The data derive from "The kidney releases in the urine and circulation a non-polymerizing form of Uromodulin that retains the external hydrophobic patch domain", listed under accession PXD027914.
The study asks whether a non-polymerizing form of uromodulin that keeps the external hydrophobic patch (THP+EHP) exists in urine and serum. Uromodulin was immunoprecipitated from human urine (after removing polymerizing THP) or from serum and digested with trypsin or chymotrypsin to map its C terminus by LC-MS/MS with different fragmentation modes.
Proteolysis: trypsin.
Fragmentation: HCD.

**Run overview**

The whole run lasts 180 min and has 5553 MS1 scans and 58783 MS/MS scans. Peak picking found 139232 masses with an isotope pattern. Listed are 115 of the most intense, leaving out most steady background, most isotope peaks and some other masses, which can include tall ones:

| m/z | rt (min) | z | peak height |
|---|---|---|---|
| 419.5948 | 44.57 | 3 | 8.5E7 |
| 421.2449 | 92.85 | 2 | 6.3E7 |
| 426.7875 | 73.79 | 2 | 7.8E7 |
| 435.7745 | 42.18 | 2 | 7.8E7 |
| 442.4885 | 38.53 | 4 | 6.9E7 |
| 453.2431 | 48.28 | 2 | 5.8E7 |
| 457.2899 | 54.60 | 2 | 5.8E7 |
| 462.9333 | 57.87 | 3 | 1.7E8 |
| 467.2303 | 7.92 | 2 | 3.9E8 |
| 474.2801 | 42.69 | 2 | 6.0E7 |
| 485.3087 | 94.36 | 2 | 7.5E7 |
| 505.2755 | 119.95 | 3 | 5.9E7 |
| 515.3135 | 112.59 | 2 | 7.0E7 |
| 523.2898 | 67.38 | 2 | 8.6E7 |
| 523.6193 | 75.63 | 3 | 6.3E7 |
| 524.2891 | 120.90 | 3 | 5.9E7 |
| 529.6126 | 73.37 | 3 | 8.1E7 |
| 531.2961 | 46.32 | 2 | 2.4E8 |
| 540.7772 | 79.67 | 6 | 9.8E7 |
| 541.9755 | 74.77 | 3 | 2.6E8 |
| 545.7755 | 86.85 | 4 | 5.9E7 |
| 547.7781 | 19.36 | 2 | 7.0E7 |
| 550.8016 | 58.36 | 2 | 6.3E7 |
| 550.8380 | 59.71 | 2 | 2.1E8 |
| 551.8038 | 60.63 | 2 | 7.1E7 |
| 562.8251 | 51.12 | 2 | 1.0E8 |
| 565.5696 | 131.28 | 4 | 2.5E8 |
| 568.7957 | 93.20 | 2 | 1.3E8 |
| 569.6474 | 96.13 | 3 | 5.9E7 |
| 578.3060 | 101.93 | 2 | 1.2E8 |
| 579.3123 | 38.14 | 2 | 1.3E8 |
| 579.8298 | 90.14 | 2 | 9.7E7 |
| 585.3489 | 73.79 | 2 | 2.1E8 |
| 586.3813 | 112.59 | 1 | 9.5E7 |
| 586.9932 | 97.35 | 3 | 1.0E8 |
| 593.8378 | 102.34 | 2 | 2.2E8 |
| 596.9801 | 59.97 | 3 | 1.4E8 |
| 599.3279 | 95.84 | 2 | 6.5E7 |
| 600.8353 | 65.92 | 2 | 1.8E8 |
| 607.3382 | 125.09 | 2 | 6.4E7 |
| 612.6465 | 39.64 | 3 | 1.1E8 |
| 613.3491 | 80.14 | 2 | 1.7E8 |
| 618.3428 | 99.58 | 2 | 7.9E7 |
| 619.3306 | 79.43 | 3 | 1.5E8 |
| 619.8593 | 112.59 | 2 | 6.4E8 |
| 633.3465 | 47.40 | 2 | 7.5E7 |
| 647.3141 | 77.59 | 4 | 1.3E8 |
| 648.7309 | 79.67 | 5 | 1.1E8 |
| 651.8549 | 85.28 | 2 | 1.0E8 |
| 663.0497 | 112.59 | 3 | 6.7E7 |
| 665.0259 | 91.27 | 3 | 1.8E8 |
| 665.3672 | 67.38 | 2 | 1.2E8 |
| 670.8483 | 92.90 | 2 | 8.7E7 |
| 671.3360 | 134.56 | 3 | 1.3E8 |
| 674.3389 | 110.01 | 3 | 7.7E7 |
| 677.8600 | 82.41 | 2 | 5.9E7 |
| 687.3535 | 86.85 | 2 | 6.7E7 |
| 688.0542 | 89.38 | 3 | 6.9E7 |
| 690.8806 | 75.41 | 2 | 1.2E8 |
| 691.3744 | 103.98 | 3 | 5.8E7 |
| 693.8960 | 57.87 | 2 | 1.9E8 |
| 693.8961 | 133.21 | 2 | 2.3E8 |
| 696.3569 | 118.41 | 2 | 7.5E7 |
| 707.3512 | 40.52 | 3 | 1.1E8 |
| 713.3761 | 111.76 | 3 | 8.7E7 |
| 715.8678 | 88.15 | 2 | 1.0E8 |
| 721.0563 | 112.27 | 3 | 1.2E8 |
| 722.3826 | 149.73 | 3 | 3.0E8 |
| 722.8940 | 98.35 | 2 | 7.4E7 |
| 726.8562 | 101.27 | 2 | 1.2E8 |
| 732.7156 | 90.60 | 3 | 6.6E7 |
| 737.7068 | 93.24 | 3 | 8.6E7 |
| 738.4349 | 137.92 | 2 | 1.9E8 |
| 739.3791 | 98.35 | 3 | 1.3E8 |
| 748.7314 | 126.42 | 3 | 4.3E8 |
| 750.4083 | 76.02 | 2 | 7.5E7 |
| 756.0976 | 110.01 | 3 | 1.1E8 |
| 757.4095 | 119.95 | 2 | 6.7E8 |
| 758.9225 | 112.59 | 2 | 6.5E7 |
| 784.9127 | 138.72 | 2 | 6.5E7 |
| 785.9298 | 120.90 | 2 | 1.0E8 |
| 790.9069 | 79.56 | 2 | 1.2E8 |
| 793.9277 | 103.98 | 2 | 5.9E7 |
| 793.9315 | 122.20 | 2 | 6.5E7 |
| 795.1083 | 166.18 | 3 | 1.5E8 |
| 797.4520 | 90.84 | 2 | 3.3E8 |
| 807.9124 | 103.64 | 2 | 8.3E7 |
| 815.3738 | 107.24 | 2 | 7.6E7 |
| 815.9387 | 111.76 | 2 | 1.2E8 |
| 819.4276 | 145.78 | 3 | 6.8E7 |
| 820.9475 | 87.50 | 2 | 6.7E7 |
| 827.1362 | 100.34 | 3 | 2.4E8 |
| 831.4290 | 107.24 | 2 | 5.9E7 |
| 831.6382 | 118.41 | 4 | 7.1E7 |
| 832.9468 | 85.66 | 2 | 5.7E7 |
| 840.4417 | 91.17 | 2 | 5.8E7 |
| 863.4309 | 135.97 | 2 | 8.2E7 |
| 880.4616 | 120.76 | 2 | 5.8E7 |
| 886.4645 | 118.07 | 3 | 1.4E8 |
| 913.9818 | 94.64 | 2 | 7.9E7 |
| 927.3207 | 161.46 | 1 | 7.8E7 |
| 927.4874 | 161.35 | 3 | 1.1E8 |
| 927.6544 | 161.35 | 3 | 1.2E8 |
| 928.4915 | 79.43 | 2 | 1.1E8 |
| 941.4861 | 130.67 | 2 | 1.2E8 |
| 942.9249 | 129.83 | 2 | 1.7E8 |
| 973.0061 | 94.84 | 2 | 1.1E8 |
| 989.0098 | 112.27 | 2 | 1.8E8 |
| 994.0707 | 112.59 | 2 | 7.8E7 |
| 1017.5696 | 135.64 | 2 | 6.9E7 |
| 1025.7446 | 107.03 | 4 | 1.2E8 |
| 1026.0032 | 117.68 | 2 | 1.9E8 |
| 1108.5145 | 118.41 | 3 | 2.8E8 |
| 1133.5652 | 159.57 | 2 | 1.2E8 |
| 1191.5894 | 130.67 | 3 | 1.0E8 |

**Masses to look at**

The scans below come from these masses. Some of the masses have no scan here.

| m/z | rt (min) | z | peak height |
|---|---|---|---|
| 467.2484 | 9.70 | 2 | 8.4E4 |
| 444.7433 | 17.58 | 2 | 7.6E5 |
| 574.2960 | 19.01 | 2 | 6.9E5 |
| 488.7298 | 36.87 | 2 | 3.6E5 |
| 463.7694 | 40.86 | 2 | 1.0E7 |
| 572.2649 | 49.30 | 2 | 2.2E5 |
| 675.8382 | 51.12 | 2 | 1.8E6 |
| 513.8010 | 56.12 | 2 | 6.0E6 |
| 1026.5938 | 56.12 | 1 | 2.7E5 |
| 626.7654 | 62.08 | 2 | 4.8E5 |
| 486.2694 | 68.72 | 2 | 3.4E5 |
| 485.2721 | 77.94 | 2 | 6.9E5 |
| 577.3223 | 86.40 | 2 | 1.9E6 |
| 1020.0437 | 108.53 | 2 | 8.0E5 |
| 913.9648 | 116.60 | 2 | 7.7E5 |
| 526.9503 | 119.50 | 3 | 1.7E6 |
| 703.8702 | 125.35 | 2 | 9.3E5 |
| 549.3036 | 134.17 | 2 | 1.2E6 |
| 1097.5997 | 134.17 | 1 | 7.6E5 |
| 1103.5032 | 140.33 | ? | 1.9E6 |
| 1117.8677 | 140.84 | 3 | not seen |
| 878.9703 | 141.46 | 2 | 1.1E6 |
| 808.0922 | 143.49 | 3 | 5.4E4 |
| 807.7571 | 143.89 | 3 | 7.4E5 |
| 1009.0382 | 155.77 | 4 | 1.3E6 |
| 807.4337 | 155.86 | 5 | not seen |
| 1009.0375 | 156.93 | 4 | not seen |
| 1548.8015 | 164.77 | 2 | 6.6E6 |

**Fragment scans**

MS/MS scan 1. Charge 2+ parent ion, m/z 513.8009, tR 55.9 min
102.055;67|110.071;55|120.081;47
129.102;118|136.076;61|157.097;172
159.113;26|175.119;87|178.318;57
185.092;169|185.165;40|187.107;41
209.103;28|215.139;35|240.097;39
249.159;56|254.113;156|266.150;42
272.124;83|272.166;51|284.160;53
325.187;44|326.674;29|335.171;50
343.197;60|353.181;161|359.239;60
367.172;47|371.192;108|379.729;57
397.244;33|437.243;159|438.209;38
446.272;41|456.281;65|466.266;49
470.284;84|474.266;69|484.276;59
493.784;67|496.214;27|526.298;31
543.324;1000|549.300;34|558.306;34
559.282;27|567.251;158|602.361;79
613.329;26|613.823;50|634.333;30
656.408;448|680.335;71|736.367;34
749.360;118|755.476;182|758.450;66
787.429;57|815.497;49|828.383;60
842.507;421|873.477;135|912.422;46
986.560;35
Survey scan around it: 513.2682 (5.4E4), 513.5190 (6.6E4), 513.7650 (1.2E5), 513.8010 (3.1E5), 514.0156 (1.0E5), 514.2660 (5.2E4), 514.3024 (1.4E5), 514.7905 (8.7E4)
Plausible peptides:
* SPSVLPGITR, very high, 99%
Fragment annotation:
  175.119 y_1
  446.272 y_4
  543.324 y_5
  272.166 y_5 2+
  656.408 y_6
  755.476 y_7
  842.507 y_8
  470.284 y_9 2+
  185.092 b_2
  272.124 b_3
  371.192 b_4
  484.276 b_5
  526.298 y_5-NH3
  254.113 b_3-H2O
  353.181 b_4-H2O
  466.266 b_5-H2O
  157.097 a_2
  343.197 a_4
  456.281 a_5
  159.113 internal SV-CO
  187.107 internal SV
  215.139 internal IT
  266.150 internal PSV-H2O
  284.160 internal PSV
  397.244 internal PSVL

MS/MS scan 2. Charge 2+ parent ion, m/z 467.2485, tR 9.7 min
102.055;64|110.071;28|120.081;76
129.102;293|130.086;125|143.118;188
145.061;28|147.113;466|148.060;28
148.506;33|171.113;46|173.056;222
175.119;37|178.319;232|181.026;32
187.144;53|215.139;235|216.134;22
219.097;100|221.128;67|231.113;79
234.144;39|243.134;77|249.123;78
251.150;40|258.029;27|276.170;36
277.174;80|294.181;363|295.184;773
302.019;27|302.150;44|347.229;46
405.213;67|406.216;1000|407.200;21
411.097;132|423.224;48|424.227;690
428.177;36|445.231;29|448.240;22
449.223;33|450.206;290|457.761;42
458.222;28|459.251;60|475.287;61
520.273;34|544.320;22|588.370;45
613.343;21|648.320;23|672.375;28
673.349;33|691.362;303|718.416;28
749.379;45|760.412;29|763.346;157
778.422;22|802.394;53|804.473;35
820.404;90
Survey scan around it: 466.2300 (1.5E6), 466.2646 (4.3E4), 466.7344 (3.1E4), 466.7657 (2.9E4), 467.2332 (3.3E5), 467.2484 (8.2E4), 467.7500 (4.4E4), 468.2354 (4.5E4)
Plausible peptides:
* LESEGATVK, high, 85%
Fragment annotation:
  147.113 y_1
  347.229 y_3
  475.287 y_5
  691.362 y_7
  820.404 y_8
  243.134 b_2
  129.102 y_1-H2O
  130.086 y_1-NH3
  673.349 y_7-H2O
  802.394 y_8-H2O
  215.139 a_2
  102.055 imm. E

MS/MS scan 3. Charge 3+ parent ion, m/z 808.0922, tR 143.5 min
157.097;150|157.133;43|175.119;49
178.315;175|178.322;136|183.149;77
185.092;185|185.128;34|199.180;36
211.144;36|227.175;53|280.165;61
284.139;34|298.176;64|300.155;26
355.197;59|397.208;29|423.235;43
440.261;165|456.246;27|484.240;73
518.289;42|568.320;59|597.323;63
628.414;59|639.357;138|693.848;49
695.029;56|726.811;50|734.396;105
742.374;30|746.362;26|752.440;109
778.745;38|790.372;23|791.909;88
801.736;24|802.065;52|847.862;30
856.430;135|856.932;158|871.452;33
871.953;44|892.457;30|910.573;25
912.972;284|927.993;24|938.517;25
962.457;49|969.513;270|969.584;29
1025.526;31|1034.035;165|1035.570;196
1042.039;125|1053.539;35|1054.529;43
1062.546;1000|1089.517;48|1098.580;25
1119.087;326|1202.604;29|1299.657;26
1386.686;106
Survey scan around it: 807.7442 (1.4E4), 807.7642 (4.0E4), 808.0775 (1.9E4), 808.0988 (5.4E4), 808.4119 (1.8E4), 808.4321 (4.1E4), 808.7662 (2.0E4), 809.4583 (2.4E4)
Plausible peptides:
* SPIGELIEDRFEPWLAQPPAR isolated at M+1, very high, 99%
Fragment annotation:
  175.119 y_1
  440.261 y_4
  568.320 y_5
  639.357 y_6
  752.440 y_7
  938.517 y_8
  1035.570 y_9
  518.289 y_9 2+
  734.396 y_12 2+
  791.909 y_13 2+
  856.430 y_14 2+
  912.972 y_15 2+
  969.513 y_16 2+
  1034.035 y_17 2+
  1062.546 y_18 2+
  1119.087 y_19 2+
  778.745 y_20 3+
  185.092 b_2
  298.176 b_3
  355.197 b_4
  484.240 b_5
  597.323 b_6
  1386.686 b_12
  693.848 b_12 2+
  742.374 b_13 2+
  423.235 y_4-NH3
  1025.526 y_17-NH3 2+
  1053.539 y_18-H2O 2+
  280.165 b_3-H2O
  157.097 a_2
  456.246 a_5
  157.133 internal LA-CO
  183.149 internal PI-CO
  185.128 internal LA
  199.180 internal LI-CO
  211.144 internal PI
  227.175 internal LI
  284.139 internal PW
  300.155 internal IGE
  397.208 internal PIGE
  856.932 y_14 2+ isotope

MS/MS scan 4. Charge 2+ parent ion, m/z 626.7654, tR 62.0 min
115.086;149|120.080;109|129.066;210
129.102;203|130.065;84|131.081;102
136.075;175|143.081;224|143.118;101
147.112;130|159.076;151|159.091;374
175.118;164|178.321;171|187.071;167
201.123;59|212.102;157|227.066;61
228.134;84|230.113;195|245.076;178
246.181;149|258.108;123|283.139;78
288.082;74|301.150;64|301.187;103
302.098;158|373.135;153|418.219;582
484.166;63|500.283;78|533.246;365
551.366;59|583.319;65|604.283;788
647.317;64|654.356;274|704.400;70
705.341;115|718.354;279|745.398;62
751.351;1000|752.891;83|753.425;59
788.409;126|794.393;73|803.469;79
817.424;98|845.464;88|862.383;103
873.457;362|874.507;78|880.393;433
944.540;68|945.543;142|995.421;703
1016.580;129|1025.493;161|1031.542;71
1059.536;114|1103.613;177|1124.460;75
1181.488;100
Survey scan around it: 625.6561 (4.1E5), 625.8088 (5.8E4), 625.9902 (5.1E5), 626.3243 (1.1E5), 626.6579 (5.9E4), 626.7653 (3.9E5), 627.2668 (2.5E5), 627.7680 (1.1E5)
Plausible peptides:
* AGEDEFADGWR, very high, 99%
Fragment annotation:
  175.118 y_1
  418.219 y_3
  533.246 y_4
  604.283 y_5
  751.351 y_6
  880.393 y_7
  995.421 y_8
  1124.460 y_9
  1181.488 y_10
  129.066 b_2
  258.108 b_3
  373.135 b_4
  862.383 y_7-H2O
  484.166 b_5-H2O
  230.113 a_3
  159.076 internal GE-CO
  187.071 internal GE
  227.066 internal ED-H2O
  245.076 internal ED
  302.098 internal GED
  120.080 imm. F
  159.091 imm. W

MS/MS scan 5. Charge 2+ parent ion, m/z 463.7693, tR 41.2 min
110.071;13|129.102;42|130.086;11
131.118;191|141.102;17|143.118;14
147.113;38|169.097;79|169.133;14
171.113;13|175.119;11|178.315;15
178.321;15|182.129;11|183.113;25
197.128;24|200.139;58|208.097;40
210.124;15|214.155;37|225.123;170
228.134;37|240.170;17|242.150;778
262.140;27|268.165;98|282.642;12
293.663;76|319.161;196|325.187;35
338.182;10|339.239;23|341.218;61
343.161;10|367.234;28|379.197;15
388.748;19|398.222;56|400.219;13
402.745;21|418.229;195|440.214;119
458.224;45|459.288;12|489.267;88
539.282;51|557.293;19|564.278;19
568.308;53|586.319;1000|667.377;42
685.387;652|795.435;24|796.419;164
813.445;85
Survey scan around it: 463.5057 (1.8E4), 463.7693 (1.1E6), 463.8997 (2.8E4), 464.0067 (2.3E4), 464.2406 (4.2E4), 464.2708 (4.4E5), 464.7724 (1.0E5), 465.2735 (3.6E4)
Plausible peptides:
* IQVPAVGDK, very high, 99%
Fragment annotation:
  147.113 y_1
  262.140 y_2
  319.161 y_3
  418.229 y_4
  489.267 y_5
  586.319 y_6
  293.663 y_6 2+
  685.387 y_7
  813.445 y_8
  242.150 b_2
  341.218 b_3
  129.102 y_1-H2O
  130.086 y_1-NH3
  400.219 y_4-H2O
  568.308 y_6-H2O
  667.377 y_7-H2O
  795.435 y_8-H2O
  796.419 y_8-NH3
  398.222 y_8-H2O 2+
  225.123 b_2-NH3
  214.155 a_2
  141.102 internal PA-CO
  143.118 internal AV-CO
  169.097 internal PA
  169.133 internal VP-CO
  171.113 internal AV
  197.128 internal VP
  200.139 internal QV-CO
  228.134 internal QV
  268.165 internal VPA
  325.187 internal QVP
  343.161 internal AVGD
  367.234 internal VPAV
  440.214 internal PAVGD

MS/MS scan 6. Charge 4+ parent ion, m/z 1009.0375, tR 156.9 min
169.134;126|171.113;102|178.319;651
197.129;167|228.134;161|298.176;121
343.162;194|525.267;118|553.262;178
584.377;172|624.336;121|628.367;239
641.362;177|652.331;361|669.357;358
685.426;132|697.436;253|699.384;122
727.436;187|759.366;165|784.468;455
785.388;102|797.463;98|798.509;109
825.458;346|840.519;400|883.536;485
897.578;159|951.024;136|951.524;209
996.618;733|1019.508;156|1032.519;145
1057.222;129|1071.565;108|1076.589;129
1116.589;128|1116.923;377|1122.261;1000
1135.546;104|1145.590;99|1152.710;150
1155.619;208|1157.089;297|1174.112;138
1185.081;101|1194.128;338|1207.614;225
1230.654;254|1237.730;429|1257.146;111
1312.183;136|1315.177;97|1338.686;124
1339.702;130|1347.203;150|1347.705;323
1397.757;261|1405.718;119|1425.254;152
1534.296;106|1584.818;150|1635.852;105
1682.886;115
Plausible peptides: no peptide assigned
Seems to contain ions of: VVGLETATSNVTC[+57.0215]NAIC[+57.0215]PGWVLTPLVQK (3+, m/z 1009.86): y_5 584.377, y_6 685.426, y_7 798.509, y_8 897.578, b_11 1071.565, y_11 1237.730, y_12 1397.757

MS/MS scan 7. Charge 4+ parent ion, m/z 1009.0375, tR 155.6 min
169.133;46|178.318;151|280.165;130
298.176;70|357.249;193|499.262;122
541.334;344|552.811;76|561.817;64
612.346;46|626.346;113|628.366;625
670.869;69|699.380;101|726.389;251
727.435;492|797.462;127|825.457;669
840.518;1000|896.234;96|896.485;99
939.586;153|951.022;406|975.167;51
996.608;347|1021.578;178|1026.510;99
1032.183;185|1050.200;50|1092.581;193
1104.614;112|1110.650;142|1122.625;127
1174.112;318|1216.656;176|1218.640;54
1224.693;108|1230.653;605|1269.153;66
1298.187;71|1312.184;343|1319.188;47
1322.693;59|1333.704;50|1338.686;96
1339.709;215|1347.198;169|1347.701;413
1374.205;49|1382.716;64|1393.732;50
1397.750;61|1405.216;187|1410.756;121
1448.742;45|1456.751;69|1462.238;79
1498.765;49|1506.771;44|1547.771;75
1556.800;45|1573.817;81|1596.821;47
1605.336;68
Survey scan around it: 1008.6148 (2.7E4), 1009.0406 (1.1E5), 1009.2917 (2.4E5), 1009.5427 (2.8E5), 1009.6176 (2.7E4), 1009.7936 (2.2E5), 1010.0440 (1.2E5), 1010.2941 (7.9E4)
Plausible peptides:
* RGLGDLNVPVTFAGVTFRPGEYIYADNNGVIVSPSPLK, very high, 99%
Fragment annotation:
  357.249 y_3
  541.334 y_5
  628.366 y_6
  727.435 y_7
  840.518 y_8
  939.586 y_9
  996.608 y_10
  1110.650 y_11
  1224.693 y_12
  1339.709 y_13
  1410.756 y_14
  1573.817 y_15
  1218.640 y_22 2+
  1269.153 y_23 2+
  1347.198 y_25 2+
  1382.716 y_26 2+
  1506.771 y_28 2+
  499.262 b_5
  612.346 b_6
  726.389 b_7
  825.457 b_8
  1021.578 b_10
  1122.625 b_11
  561.817 b_11 2+
  670.869 b_13 2+
  1397.750 b_14
  699.380 b_14 2+
  951.022 b_18 2+
  1092.581 b_21 2+
  1174.112 b_22 2+
  1230.653 b_23 2+
  1312.184 b_24 2+
  1347.701 b_25 2+
  1405.216 b_26 2+
  1462.238 b_27 2+
  975.167 b_27 3+
  1547.771 b_29 2+
  1032.183 b_29 3+
  1322.693 y_13-NH3
  1393.732 y_14-NH3
  1556.800 y_15-NH3
  1374.205 y_26-NH3 2+
  1104.614 b_11-H2O
  552.811 b_11-H2O 2+
  626.346 b_12-H2O 2+
  797.462 a_8
  280.165 internal PVT-H2O
  298.176 internal PVT

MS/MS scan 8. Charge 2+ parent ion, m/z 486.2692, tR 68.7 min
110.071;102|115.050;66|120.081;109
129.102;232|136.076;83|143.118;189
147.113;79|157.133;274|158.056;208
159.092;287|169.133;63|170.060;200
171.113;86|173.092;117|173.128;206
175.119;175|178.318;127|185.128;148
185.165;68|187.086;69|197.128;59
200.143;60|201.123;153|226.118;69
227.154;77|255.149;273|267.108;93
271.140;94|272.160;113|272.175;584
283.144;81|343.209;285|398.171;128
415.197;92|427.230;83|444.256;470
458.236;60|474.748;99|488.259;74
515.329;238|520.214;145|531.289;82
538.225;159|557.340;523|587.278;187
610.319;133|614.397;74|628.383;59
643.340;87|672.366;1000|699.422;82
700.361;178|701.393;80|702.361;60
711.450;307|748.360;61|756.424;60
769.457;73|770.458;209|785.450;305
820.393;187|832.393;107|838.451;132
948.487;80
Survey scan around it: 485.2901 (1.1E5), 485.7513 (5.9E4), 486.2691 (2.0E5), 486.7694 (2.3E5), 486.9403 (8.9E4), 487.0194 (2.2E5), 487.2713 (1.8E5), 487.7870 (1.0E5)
Plausible peptides:
* WIDLPATR, high, 95%
Fragment annotation:
  175.119 y_1
  444.256 y_4
  557.340 y_5
  672.366 y_6
  785.450 y_7
  415.197 b_3
  427.230 y_4-NH3
  272.175 a_2
  159.092 imm. W
Probably co-isolated: HEPSSPLPVLLNR (3+, m/z 486.94): b_2 267.108, y_4 515.329, b_5 538.225, y_5 614.397, y_6 711.450, b_7 748.360

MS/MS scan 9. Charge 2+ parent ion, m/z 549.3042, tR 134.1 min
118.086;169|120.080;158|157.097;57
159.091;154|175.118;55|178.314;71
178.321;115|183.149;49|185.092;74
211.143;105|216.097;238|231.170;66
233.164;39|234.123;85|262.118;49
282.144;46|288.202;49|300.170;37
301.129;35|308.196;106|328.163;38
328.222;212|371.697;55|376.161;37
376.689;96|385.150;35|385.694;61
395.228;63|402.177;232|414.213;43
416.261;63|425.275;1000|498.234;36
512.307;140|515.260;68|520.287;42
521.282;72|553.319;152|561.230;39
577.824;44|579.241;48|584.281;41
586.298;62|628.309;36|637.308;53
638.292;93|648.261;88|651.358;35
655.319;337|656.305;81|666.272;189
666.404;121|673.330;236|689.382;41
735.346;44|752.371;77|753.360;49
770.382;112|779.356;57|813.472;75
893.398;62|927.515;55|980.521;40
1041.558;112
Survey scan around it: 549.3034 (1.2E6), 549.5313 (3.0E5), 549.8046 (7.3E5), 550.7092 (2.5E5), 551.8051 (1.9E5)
Plausible peptides:
* TNWLASPPLV, very high, 99%
Fragment annotation:
  118.086 y_1
  231.170 y_2
  328.222 y_3
  425.275 y_4
  512.307 y_5
  216.097 b_2
  402.177 b_3
  515.260 b_4
  586.298 b_5
  673.330 b_6
  770.382 b_7
  980.521 b_9
  385.150 b_3-NH3
  498.234 b_4-NH3
  655.319 b_6-H2O
  656.305 b_6-NH3
  752.371 b_7-H2O
  753.360 b_7-NH3
  157.097 internal SP-CO
  183.149 internal PL-CO
  185.092 internal SP
  211.143 internal PL
  282.144 internal SPP
  300.170 internal WL
  301.129 internal NW
  308.196 internal PPL
  395.228 internal SPPL
  414.213 internal NWL
  159.091 imm. W

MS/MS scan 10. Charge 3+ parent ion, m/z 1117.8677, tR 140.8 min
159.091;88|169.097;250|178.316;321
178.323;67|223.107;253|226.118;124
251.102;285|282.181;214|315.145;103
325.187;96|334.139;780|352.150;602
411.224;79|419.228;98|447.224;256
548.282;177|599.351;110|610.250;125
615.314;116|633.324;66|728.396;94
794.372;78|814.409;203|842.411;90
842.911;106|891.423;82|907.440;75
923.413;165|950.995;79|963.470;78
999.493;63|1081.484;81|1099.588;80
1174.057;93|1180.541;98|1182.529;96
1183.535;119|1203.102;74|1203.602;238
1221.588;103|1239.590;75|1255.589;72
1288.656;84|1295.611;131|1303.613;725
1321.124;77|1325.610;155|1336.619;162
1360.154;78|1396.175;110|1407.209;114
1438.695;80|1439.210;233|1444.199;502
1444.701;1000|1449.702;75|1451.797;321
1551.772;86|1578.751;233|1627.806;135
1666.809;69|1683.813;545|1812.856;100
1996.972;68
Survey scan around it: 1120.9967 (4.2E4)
Plausible peptides:
* SYTLPALPYAYDALEPHIDAQTMEIHYTK, high, 90%
Fragment annotation:
  411.224 y_3
  548.282 y_4
  1221.588 y_10
  1336.619 y_11
  1449.702 y_12
  1683.813 y_14
  842.411 y_14 2+
  1812.856 y_15
  963.470 y_16 2+
  1996.972 y_17
  1303.613 y_22 2+
  1360.154 y_23 2+
  1444.199 y_25 2+
  251.102 b_2
  352.150 b_3
  633.324 b_6
  334.139 b_3-H2O
  447.224 b_4-H2O
  615.314 b_6-H2O
  728.396 b_7-H2O
  999.493 b_18-H2O 2+
  223.107 a_2
  169.097 internal PA
  282.181 internal LPA
  610.250 internal PYAYD
  842.911 y_14 2+ isotope
  1444.701 y_25 2+ isotope

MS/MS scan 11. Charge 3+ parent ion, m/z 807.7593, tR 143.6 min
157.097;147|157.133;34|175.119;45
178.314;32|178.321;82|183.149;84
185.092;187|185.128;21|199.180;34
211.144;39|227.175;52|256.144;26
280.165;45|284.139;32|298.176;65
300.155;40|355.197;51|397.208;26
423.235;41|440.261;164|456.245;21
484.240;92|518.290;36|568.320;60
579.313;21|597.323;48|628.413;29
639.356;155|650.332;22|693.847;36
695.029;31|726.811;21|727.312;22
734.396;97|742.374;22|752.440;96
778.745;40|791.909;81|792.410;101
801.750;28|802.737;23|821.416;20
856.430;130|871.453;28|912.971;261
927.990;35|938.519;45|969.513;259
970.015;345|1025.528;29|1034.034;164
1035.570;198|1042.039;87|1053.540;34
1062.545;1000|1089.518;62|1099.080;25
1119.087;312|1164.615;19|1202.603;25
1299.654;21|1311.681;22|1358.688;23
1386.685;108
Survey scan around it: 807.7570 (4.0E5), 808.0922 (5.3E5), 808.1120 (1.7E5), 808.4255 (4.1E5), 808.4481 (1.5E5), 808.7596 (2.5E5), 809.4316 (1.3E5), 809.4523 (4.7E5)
Plausible peptides:
* SPIGELIEDRFEPWLAQPPAR, very high, 99%
Fragment annotation:
  175.119 y_1
  440.261 y_4
  568.320 y_5
  639.356 y_6
  752.440 y_7
  938.519 y_8
  1035.570 y_9
  518.290 y_9 2+
  1164.615 y_10
  1311.681 y_11
  734.396 y_12 2+
  791.909 y_13 2+
  856.430 y_14 2+
  912.971 y_15 2+
  969.513 y_16 2+
  1034.034 y_17 2+
  1062.545 y_18 2+
  1119.087 y_19 2+
  778.745 y_20 3+
  185.092 b_2
  298.176 b_3
  355.197 b_4
  484.240 b_5
  597.323 b_6
  1386.685 b_12
  693.847 b_12 2+
  742.374 b_13 2+
  423.235 y_4-NH3
  1025.528 y_17-NH3 2+
  1053.540 y_18-H2O 2+
  280.165 b_3-H2O
  579.313 b_6-H2O
  157.097 a_2
  456.245 a_5
  1358.688 a_12
  801.750 prec-H2O 3+
  157.133 internal LA-CO
  183.149 internal PI-CO
  185.128 internal LA
  199.180 internal LI-CO
  211.144 internal PI
  227.175 internal LI
  256.144 internal PW-CO
  284.139 internal PW
  300.155 internal IGE
  397.208 internal PIGE
  792.410 y_13 2+ isotope
  970.015 y_16 2+ isotope

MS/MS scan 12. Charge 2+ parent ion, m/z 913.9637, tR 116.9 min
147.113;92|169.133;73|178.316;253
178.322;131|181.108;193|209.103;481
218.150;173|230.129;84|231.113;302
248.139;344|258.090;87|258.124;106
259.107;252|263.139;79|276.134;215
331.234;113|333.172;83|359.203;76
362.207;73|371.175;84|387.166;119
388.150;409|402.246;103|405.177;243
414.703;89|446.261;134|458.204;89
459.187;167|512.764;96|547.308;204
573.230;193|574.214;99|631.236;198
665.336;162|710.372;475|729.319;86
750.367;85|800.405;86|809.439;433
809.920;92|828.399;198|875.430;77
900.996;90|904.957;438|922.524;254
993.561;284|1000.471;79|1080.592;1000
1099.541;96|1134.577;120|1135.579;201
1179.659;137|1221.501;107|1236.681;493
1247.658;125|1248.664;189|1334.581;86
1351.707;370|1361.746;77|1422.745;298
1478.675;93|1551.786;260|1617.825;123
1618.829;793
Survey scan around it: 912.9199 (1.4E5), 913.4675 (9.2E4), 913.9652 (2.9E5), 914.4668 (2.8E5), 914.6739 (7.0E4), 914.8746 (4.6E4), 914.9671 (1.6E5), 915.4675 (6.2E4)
Plausible peptides:
* QFEADGVSAIVYTDIAK, very high, 99%
Fragment annotation:
  147.113 y_1
  218.150 y_2
  331.234 y_3
  446.261 y_4
  547.308 y_5
  710.372 y_6
  809.439 y_7
  922.524 y_8
  993.561 y_9
  1080.592 y_10
  1179.659 y_11
  1236.681 y_12
  1351.707 y_13
  1422.745 y_14
  1551.786 y_15
  276.134 b_2
  405.177 b_3
  258.124 b_2-H2O
  259.107 b_2-NH3
  387.166 b_3-H2O
  388.150 b_3-NH3
  458.204 b_4-H2O
  459.187 b_4-NH3
  573.230 b_5-H2O
  574.214 b_5-NH3
  631.236 b_6-NH3
  729.319 b_7-H2O
  1000.471 b_10-H2O
  1099.541 b_11-H2O
  1478.675 b_14-H2O
  248.139 a_2
  904.957 prec-H2O 2+
  263.139 internal VY

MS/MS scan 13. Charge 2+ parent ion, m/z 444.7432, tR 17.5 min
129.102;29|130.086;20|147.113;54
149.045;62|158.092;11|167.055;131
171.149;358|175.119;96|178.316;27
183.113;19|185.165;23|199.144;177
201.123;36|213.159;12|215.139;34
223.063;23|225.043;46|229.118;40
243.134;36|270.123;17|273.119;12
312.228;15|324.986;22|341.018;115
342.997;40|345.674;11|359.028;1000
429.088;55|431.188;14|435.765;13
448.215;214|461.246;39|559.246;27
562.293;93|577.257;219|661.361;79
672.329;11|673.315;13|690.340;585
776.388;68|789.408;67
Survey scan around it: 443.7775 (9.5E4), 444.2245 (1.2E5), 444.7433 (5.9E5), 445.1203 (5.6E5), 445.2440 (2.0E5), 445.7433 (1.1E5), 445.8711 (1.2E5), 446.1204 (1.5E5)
Plausible peptides:
* VVLEGTDR, very high, 99%
Fragment annotation:
  175.119 y_1
  448.215 y_4
  577.257 y_5
  690.340 y_6
  345.674 y_6 2+
  789.408 y_7
  199.144 b_2
  312.228 b_3
  158.092 y_1-NH3
  273.119 y_2-NH3
  431.188 y_4-NH3
  559.246 y_5-H2O
  672.329 y_6-H2O
  673.315 y_6-NH3
  171.149 a_2
  185.165 internal VL-CO
  213.159 internal VL
  215.139 internal LE-CO
  243.134 internal LE
Probably co-isolated: LDVTSQAR (2+, m/z 445.24): b_2 229.118, y_4 461.246, y_5 562.293, y_6 661.361, y_7 776.388

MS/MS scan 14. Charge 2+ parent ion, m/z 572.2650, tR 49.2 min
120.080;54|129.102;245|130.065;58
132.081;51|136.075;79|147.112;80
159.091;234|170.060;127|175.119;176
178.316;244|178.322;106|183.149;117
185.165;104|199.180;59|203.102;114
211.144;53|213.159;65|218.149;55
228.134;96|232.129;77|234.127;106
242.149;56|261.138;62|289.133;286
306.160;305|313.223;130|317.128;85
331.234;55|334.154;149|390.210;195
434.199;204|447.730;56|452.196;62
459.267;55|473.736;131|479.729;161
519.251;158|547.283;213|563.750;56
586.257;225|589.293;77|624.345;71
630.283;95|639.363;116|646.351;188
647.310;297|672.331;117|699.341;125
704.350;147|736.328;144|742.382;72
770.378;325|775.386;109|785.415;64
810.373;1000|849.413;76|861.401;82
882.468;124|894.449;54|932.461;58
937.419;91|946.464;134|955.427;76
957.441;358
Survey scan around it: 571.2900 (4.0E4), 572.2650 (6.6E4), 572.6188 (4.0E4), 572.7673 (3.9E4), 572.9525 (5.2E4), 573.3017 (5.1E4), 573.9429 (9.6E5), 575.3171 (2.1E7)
Plausible peptides:
* WFYQEGASR, very high, 99%
Fragment annotation:
  175.119 y_1
  390.210 y_4
  519.251 y_5
  647.310 y_6
  810.373 y_7
  957.441 y_8
  334.154 b_2
  630.283 y_6-NH3
  306.160 a_2
  563.750 prec-NH3 2+
  120.080 imm. F
  136.075 imm. Y
  159.091 imm. W

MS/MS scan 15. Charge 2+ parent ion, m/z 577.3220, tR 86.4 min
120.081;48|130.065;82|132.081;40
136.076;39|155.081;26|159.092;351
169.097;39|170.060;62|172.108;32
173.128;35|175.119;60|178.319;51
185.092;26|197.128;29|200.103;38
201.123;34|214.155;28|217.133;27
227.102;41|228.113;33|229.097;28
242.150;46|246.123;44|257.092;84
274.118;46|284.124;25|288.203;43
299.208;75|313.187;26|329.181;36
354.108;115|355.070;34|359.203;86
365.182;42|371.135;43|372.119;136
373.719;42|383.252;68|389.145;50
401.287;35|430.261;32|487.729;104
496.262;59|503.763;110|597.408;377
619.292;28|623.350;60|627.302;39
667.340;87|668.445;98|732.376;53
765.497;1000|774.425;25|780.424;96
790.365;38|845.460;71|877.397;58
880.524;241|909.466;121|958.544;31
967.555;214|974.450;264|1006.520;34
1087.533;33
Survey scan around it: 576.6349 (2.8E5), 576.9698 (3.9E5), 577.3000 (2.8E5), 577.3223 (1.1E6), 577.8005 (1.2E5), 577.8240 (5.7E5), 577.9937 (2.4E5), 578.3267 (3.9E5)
Plausible peptides:
* WSDPAPVLLR, very high, 99%
Fragment annotation:
  175.119 y_1
  288.203 y_2
  401.287 y_3
  597.408 y_5
  299.208 y_5 2+
  668.445 y_6
  765.497 y_7
  383.252 y_7 2+
  880.524 y_8
  967.555 y_9
  274.118 b_2
  389.145 b_3
  371.135 b_3-H2O
  246.123 a_2
  169.097 internal PA
  197.128 internal PV
  284.124 internal DPA
  159.092 imm. W
Probably co-isolated: FPELYSELR (2+, m/z 577.30): y_5 667.340, y_6 780.424, y_7 909.466, y_8 1006.520

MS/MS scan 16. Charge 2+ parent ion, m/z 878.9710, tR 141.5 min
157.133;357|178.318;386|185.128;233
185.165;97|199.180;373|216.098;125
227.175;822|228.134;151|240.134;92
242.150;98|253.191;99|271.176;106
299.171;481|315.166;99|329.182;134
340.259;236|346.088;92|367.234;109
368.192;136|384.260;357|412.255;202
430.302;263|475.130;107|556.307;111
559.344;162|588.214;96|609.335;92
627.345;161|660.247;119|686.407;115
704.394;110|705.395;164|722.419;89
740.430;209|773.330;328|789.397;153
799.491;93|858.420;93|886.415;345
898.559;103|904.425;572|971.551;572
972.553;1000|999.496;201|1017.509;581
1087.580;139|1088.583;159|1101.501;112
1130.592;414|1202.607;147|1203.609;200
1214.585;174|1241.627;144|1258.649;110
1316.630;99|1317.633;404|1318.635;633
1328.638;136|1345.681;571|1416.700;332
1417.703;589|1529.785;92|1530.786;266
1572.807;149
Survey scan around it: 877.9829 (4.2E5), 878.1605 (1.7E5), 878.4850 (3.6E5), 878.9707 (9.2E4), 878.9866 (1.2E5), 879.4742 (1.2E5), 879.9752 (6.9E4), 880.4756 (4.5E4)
Plausible peptides:
* ALGGLSQLIDDDEKGLI, very high, 99%
Fragment annotation:
  430.302 y_4
  559.344 y_5
  789.397 y_7
  904.425 y_8
  1017.509 y_9
  1130.592 y_10
  1258.649 y_11
  1345.681 y_12
  1572.807 y_15
  185.128 b_2
  242.150 b_3
  299.171 b_4
  412.255 b_5
  627.345 b_7
  740.430 b_8
  227.175 y_2-H2O
  886.415 y_8-H2O
  999.496 y_9-H2O
  1241.627 y_11-NH3
  609.335 b_7-H2O
  722.419 b_8-H2O
  157.133 a_2
  271.176 a_4
  384.260 a_5
  228.134 internal LGG
  315.166 internal EKG
  329.182 internal LSQ
  346.088 internal DDD
  475.130 internal DDDE

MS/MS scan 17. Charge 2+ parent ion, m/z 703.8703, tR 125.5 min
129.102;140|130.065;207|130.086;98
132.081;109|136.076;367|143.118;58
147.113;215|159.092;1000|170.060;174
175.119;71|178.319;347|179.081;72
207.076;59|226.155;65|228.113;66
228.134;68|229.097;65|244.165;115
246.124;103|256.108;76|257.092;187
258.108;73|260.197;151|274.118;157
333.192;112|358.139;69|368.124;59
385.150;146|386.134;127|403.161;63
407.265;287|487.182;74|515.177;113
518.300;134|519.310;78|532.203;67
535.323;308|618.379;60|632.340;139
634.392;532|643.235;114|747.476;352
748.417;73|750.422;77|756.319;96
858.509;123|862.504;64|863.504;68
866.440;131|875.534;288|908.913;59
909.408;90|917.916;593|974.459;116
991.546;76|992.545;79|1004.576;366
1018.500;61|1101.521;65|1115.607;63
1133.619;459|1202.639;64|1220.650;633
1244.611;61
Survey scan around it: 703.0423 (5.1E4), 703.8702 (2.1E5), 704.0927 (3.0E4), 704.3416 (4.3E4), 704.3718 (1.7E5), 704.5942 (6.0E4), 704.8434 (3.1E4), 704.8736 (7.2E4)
Plausible peptides:
* WSEEQLVQFLK, moderate, 75%
* WSEEQIVQFLK, very low, 25%
Mass alone cannot separate the I and L versions.
Fragment annotation under the best match:
  147.113 y_1
  260.197 y_2
  407.265 y_3
  535.323 y_4
  634.392 y_5
  747.476 y_6
  875.534 y_7
  1004.576 y_8
  1133.619 y_9
  1220.650 y_10
  274.118 b_2
  403.161 b_3
  532.203 b_4
  129.102 y_1-H2O
  130.086 y_1-NH3
  518.300 y_4-NH3
  858.509 y_7-NH3
  1115.607 y_9-H2O
  1202.639 y_10-H2O
  256.108 b_2-H2O
  385.150 b_3-H2O
  643.235 b_5-NH3
  756.319 b_6-NH3
  246.124 a_2
  228.134 internal VQ
  258.108 internal EQ
  159.092 imm. W

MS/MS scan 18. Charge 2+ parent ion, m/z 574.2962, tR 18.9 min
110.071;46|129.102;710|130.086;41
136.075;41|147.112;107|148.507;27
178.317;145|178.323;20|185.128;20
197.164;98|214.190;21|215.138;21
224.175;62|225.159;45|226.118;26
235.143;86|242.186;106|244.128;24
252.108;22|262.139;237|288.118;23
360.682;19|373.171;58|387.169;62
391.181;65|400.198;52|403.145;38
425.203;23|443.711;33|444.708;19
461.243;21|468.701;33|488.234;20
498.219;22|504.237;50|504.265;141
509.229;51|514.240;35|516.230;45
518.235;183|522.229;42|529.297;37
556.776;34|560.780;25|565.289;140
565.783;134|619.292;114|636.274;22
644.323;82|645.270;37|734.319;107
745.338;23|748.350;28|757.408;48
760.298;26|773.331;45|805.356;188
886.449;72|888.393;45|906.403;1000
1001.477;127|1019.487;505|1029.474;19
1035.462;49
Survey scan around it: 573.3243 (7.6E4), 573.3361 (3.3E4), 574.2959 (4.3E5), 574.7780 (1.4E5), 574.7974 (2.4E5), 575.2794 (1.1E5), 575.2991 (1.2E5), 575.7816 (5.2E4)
Plausible peptides:
* KLTADDLEDK, very high, 99%
Fragment annotation:
  147.112 y_1
  262.139 y_2
  391.181 y_3
  504.265 y_4
  619.292 y_5
  734.319 y_6
  805.356 y_7
  906.403 y_8
  1019.487 y_9
  242.186 b_2
  529.297 b_5
  644.323 b_6
  757.408 b_7
  886.449 b_8
  1001.477 b_9
  129.102 y_1-H2O
  130.086 y_1-NH3
  244.128 y_2-H2O
  373.171 y_3-H2O
  888.393 y_8-H2O
  224.175 b_2-H2O
  225.159 b_2-NH3
  214.190 a_2
  565.289 prec-H2O 2+
  565.783 prec-NH3 2+
  215.138 internal LT
  288.118 internal TAD
  403.145 internal TADD

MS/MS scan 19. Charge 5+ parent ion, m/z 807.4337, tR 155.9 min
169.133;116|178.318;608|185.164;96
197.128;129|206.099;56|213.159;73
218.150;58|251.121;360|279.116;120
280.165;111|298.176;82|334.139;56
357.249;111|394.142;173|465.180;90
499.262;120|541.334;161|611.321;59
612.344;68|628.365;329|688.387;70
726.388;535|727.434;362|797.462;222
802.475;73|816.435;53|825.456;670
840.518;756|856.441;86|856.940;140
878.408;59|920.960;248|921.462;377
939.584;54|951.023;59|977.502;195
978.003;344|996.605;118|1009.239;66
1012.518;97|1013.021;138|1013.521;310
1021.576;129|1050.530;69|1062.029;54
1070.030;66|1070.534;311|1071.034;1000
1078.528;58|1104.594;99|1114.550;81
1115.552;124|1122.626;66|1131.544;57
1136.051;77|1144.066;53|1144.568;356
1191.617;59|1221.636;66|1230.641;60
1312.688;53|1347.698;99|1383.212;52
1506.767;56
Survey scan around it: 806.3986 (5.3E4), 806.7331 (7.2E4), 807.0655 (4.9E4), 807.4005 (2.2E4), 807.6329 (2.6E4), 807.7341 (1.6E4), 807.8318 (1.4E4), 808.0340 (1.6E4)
Same neutral mass as scan 7, in a different charge state and at about the same time. Recurring here: that scan's y_3, y_5, y_6, y_7, y_8, y_9, y_10 and y_28 2+.
Plausible peptides:
* RGLGDLNVPVTFAGVTFRPGEYIYADNNGVIVSPSPLK, high, 90%
Fragment annotation:
  357.249 y_3
  541.334 y_5
  628.365 y_6
  727.434 y_7
  840.518 y_8
  939.584 y_9
  996.605 y_10
  1506.767 y_28 2+
  499.262 b_5
  612.344 b_6
  726.388 b_7
  825.456 b_8
  1021.576 b_10
  1122.626 b_11
  951.023 b_18 2+
  1347.698 b_25 2+
  797.462 a_8
  280.165 internal PVT-H2O
  298.176 internal PVT

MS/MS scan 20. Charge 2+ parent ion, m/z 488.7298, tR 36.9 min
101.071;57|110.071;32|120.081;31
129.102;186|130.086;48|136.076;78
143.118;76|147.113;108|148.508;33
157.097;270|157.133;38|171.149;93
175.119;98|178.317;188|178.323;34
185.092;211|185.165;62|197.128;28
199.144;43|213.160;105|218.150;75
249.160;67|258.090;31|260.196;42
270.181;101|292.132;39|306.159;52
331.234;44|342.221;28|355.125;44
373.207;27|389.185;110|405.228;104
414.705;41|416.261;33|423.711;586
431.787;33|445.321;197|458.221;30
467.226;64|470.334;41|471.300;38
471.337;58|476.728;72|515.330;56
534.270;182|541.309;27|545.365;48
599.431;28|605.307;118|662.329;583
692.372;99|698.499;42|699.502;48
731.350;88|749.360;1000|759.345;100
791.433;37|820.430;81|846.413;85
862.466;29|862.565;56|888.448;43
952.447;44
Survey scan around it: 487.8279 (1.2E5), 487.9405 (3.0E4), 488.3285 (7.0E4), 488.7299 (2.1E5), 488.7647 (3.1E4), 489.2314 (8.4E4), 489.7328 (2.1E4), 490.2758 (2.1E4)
Plausible peptides:
* QEGQDLMR, very low, 35%
Fragment annotation:
  175.119 y_1
  306.159 y_2
  534.270 y_4
  662.329 y_5
  101.071 a_1

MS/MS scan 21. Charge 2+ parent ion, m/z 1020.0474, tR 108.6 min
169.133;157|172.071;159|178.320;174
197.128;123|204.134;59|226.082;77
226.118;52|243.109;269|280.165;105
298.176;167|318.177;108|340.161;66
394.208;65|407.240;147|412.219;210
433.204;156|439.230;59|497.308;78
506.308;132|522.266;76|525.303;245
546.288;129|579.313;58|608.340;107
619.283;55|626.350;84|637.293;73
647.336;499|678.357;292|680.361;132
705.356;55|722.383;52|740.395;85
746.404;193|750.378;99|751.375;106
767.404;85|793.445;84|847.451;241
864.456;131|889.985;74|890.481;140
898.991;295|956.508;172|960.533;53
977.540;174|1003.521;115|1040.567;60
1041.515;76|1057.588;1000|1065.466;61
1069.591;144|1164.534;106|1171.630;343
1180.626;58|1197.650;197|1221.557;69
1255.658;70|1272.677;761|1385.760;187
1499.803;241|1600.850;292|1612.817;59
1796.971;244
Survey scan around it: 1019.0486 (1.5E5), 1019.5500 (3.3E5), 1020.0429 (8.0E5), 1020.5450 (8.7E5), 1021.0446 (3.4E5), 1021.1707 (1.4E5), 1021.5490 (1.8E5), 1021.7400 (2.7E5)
Plausible peptides:
* NGAPVTNITNPLTVTLDNGK, very high, 99%
Fragment annotation:
  204.134 y_2
  318.177 y_3
  433.204 y_4
  546.288 y_5
  647.336 y_6
  746.404 y_7
  847.451 y_8
  960.533 y_9
  1057.588 y_10
  1171.630 y_11
  1272.677 y_12
  1385.760 y_13
  1499.803 y_14
  1600.850 y_15
  1796.971 y_17
  898.991 y_17 2+
  172.071 b_2
  243.109 b_3
  340.161 b_4
  439.230 b_5
  767.404 b_8
  1040.567 y_10-NH3
  1255.658 y_12-NH3
  889.985 y_17-H2O 2+
  890.481 y_17-NH3 2+
  226.082 b_3-NH3
  522.266 b_6-H2O
  637.293 b_7-NH3
  750.378 b_8-NH3
  169.133 internal PV-CO
  197.128 internal PV
  226.118 internal GAP
  280.165 internal PVT-H2O
  298.176 internal PVT
  412.219 internal PVTN
  525.303 internal PVTNI
  626.350 internal PVTNIT
Probably co-isolated: KEFNKDGMDVGPQSDNVQLYITFEGVK (3+, m/z 1020.17): y_5 579.313, y_6 680.361, y_7 793.445, y_8 956.508, b_9 1065.466, y_9 1069.591, b_10 1164.534, y_10 1197.650, b_11 1221.557, y_14 1612.817

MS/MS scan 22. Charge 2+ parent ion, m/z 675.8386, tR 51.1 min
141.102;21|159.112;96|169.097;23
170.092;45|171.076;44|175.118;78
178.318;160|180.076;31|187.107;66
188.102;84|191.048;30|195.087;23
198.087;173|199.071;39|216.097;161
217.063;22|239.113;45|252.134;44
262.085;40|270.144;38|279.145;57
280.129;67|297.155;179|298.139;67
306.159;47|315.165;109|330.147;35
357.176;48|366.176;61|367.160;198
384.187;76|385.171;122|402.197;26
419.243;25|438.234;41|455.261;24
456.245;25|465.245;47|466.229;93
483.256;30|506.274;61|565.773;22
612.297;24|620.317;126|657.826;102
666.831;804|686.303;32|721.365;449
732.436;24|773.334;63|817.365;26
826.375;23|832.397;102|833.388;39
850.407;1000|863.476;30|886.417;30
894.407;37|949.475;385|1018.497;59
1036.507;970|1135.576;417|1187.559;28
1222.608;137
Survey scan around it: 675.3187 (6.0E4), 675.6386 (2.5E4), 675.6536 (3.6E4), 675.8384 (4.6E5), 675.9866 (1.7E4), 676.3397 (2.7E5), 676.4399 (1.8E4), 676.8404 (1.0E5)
Plausible peptides:
* QSVSVETNSLMR, very high, 99%
Fragment annotation:
  175.118 y_1
  306.159 y_2
  419.243 y_3
  506.274 y_4
  620.317 y_5
  721.365 y_6
  850.407 y_7
  949.475 y_8
  1036.507 y_9
  1135.576 y_10
  1222.608 y_11
  216.097 b_2
  315.165 b_3
  402.197 b_4
  832.397 y_7-H2O
  833.388 y_7-NH3
  1018.497 y_9-H2O
  198.087 b_2-H2O
  199.071 b_2-NH3
  297.155 b_3-H2O
  298.139 b_3-NH3
  384.187 b_4-H2O
  385.171 b_4-NH3
  483.256 b_5-H2O
  612.297 b_6-H2O
  188.102 a_2
  666.831 prec-H2O 2+
  159.112 internal SV-CO
  169.097 internal SV-H2O
  187.107 internal SV

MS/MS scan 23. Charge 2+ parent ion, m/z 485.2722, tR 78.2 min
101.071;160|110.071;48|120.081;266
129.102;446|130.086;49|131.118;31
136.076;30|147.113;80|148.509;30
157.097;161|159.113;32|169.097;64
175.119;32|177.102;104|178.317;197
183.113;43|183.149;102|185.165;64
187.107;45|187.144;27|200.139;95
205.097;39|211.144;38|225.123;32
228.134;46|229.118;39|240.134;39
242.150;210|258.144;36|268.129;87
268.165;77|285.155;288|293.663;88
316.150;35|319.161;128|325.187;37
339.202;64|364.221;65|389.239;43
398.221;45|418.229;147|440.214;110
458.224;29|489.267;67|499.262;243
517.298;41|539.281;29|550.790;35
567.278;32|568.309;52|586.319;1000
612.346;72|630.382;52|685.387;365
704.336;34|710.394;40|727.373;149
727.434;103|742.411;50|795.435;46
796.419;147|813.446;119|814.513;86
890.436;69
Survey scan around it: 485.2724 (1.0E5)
Compared with scan 5, the neutral mass is about 43.01 Da heavier. The peaks in common include that scan's y_1, y_3, y_4, y_5, y_6, y_6 2+, y_7 and y_8. Moved by the same mass: that scan's b_2 to 285.155.
Plausible peptides:
* [+43.0058]-IQVPAVGDK, high, 85%
Fragment annotation:
  147.113 y_1
  319.161 y_3
  418.229 y_4
  489.267 y_5
  586.319 y_6
  293.663 y_6 2+
  685.387 y_7
  813.446 y_8
  157.097 b_1
  285.155 b_2
  130.086 y_1-NH3
  568.309 y_6-H2O
  795.435 y_8-H2O
  796.419 y_8-NH3
  398.221 y_8-H2O 2+
  268.129 b_2-NH3
  129.102 a_1
  169.097 internal PA
  200.139 internal QV-CO
  228.134 internal QV
  268.165 internal VPA
  325.187 internal QVP
  440.214 internal PAVGD
  101.071 imm. Q

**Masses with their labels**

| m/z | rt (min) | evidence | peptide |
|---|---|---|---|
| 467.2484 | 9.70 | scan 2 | LESEGATVK |
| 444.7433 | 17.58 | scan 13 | VVLEGTDR |
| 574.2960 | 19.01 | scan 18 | KLTADDLEDK |
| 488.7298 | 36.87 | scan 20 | QEGQDLMR (only a guess) |
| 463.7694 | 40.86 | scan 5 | IQVPAVGDK |
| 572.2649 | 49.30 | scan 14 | WFYQEGASR |
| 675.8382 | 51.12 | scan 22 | QSVSVETNSLMR |
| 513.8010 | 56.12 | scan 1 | SPSVLPGITR |
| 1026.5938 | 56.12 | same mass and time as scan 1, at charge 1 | SPSVLPGITR |
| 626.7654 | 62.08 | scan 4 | AGEDEFADGWR |
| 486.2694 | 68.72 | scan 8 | WIDLPATR |
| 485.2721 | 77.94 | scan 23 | [+43.0058]-IQVPAVGDK |
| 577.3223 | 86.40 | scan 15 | WSDPAPVLLR |
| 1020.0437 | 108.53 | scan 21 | NGAPVTNITNPLTVTLDNGK |
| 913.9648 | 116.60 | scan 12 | QFEADGVSAIVYTDIAK |
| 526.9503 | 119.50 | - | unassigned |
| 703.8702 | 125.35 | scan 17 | WSEEQLVQFLK (I or L uncertain) |
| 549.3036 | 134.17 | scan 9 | TNWLASPPLV |
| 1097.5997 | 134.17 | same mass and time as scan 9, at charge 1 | TNWLASPPLV |
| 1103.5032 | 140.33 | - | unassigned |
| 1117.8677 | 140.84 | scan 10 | SYTLPALPYAYDALEPHIDAQTMEIHYTK |
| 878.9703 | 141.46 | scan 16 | ALGGLSQLIDDDEKGLI |
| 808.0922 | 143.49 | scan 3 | SPIGELIEDRFEPWLAQPPAR isolated at M+1 |
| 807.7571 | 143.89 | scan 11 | SPIGELIEDRFEPWLAQPPAR |
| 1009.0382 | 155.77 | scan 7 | RGLGDLNVPVTFAGVTFRPGEYIYADNNGVIVSPSPLK |
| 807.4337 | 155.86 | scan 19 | RGLGDLNVPVTFAGVTFRPGEYIYADNNGVIVSPSPLK |
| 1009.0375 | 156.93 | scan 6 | unassigned |
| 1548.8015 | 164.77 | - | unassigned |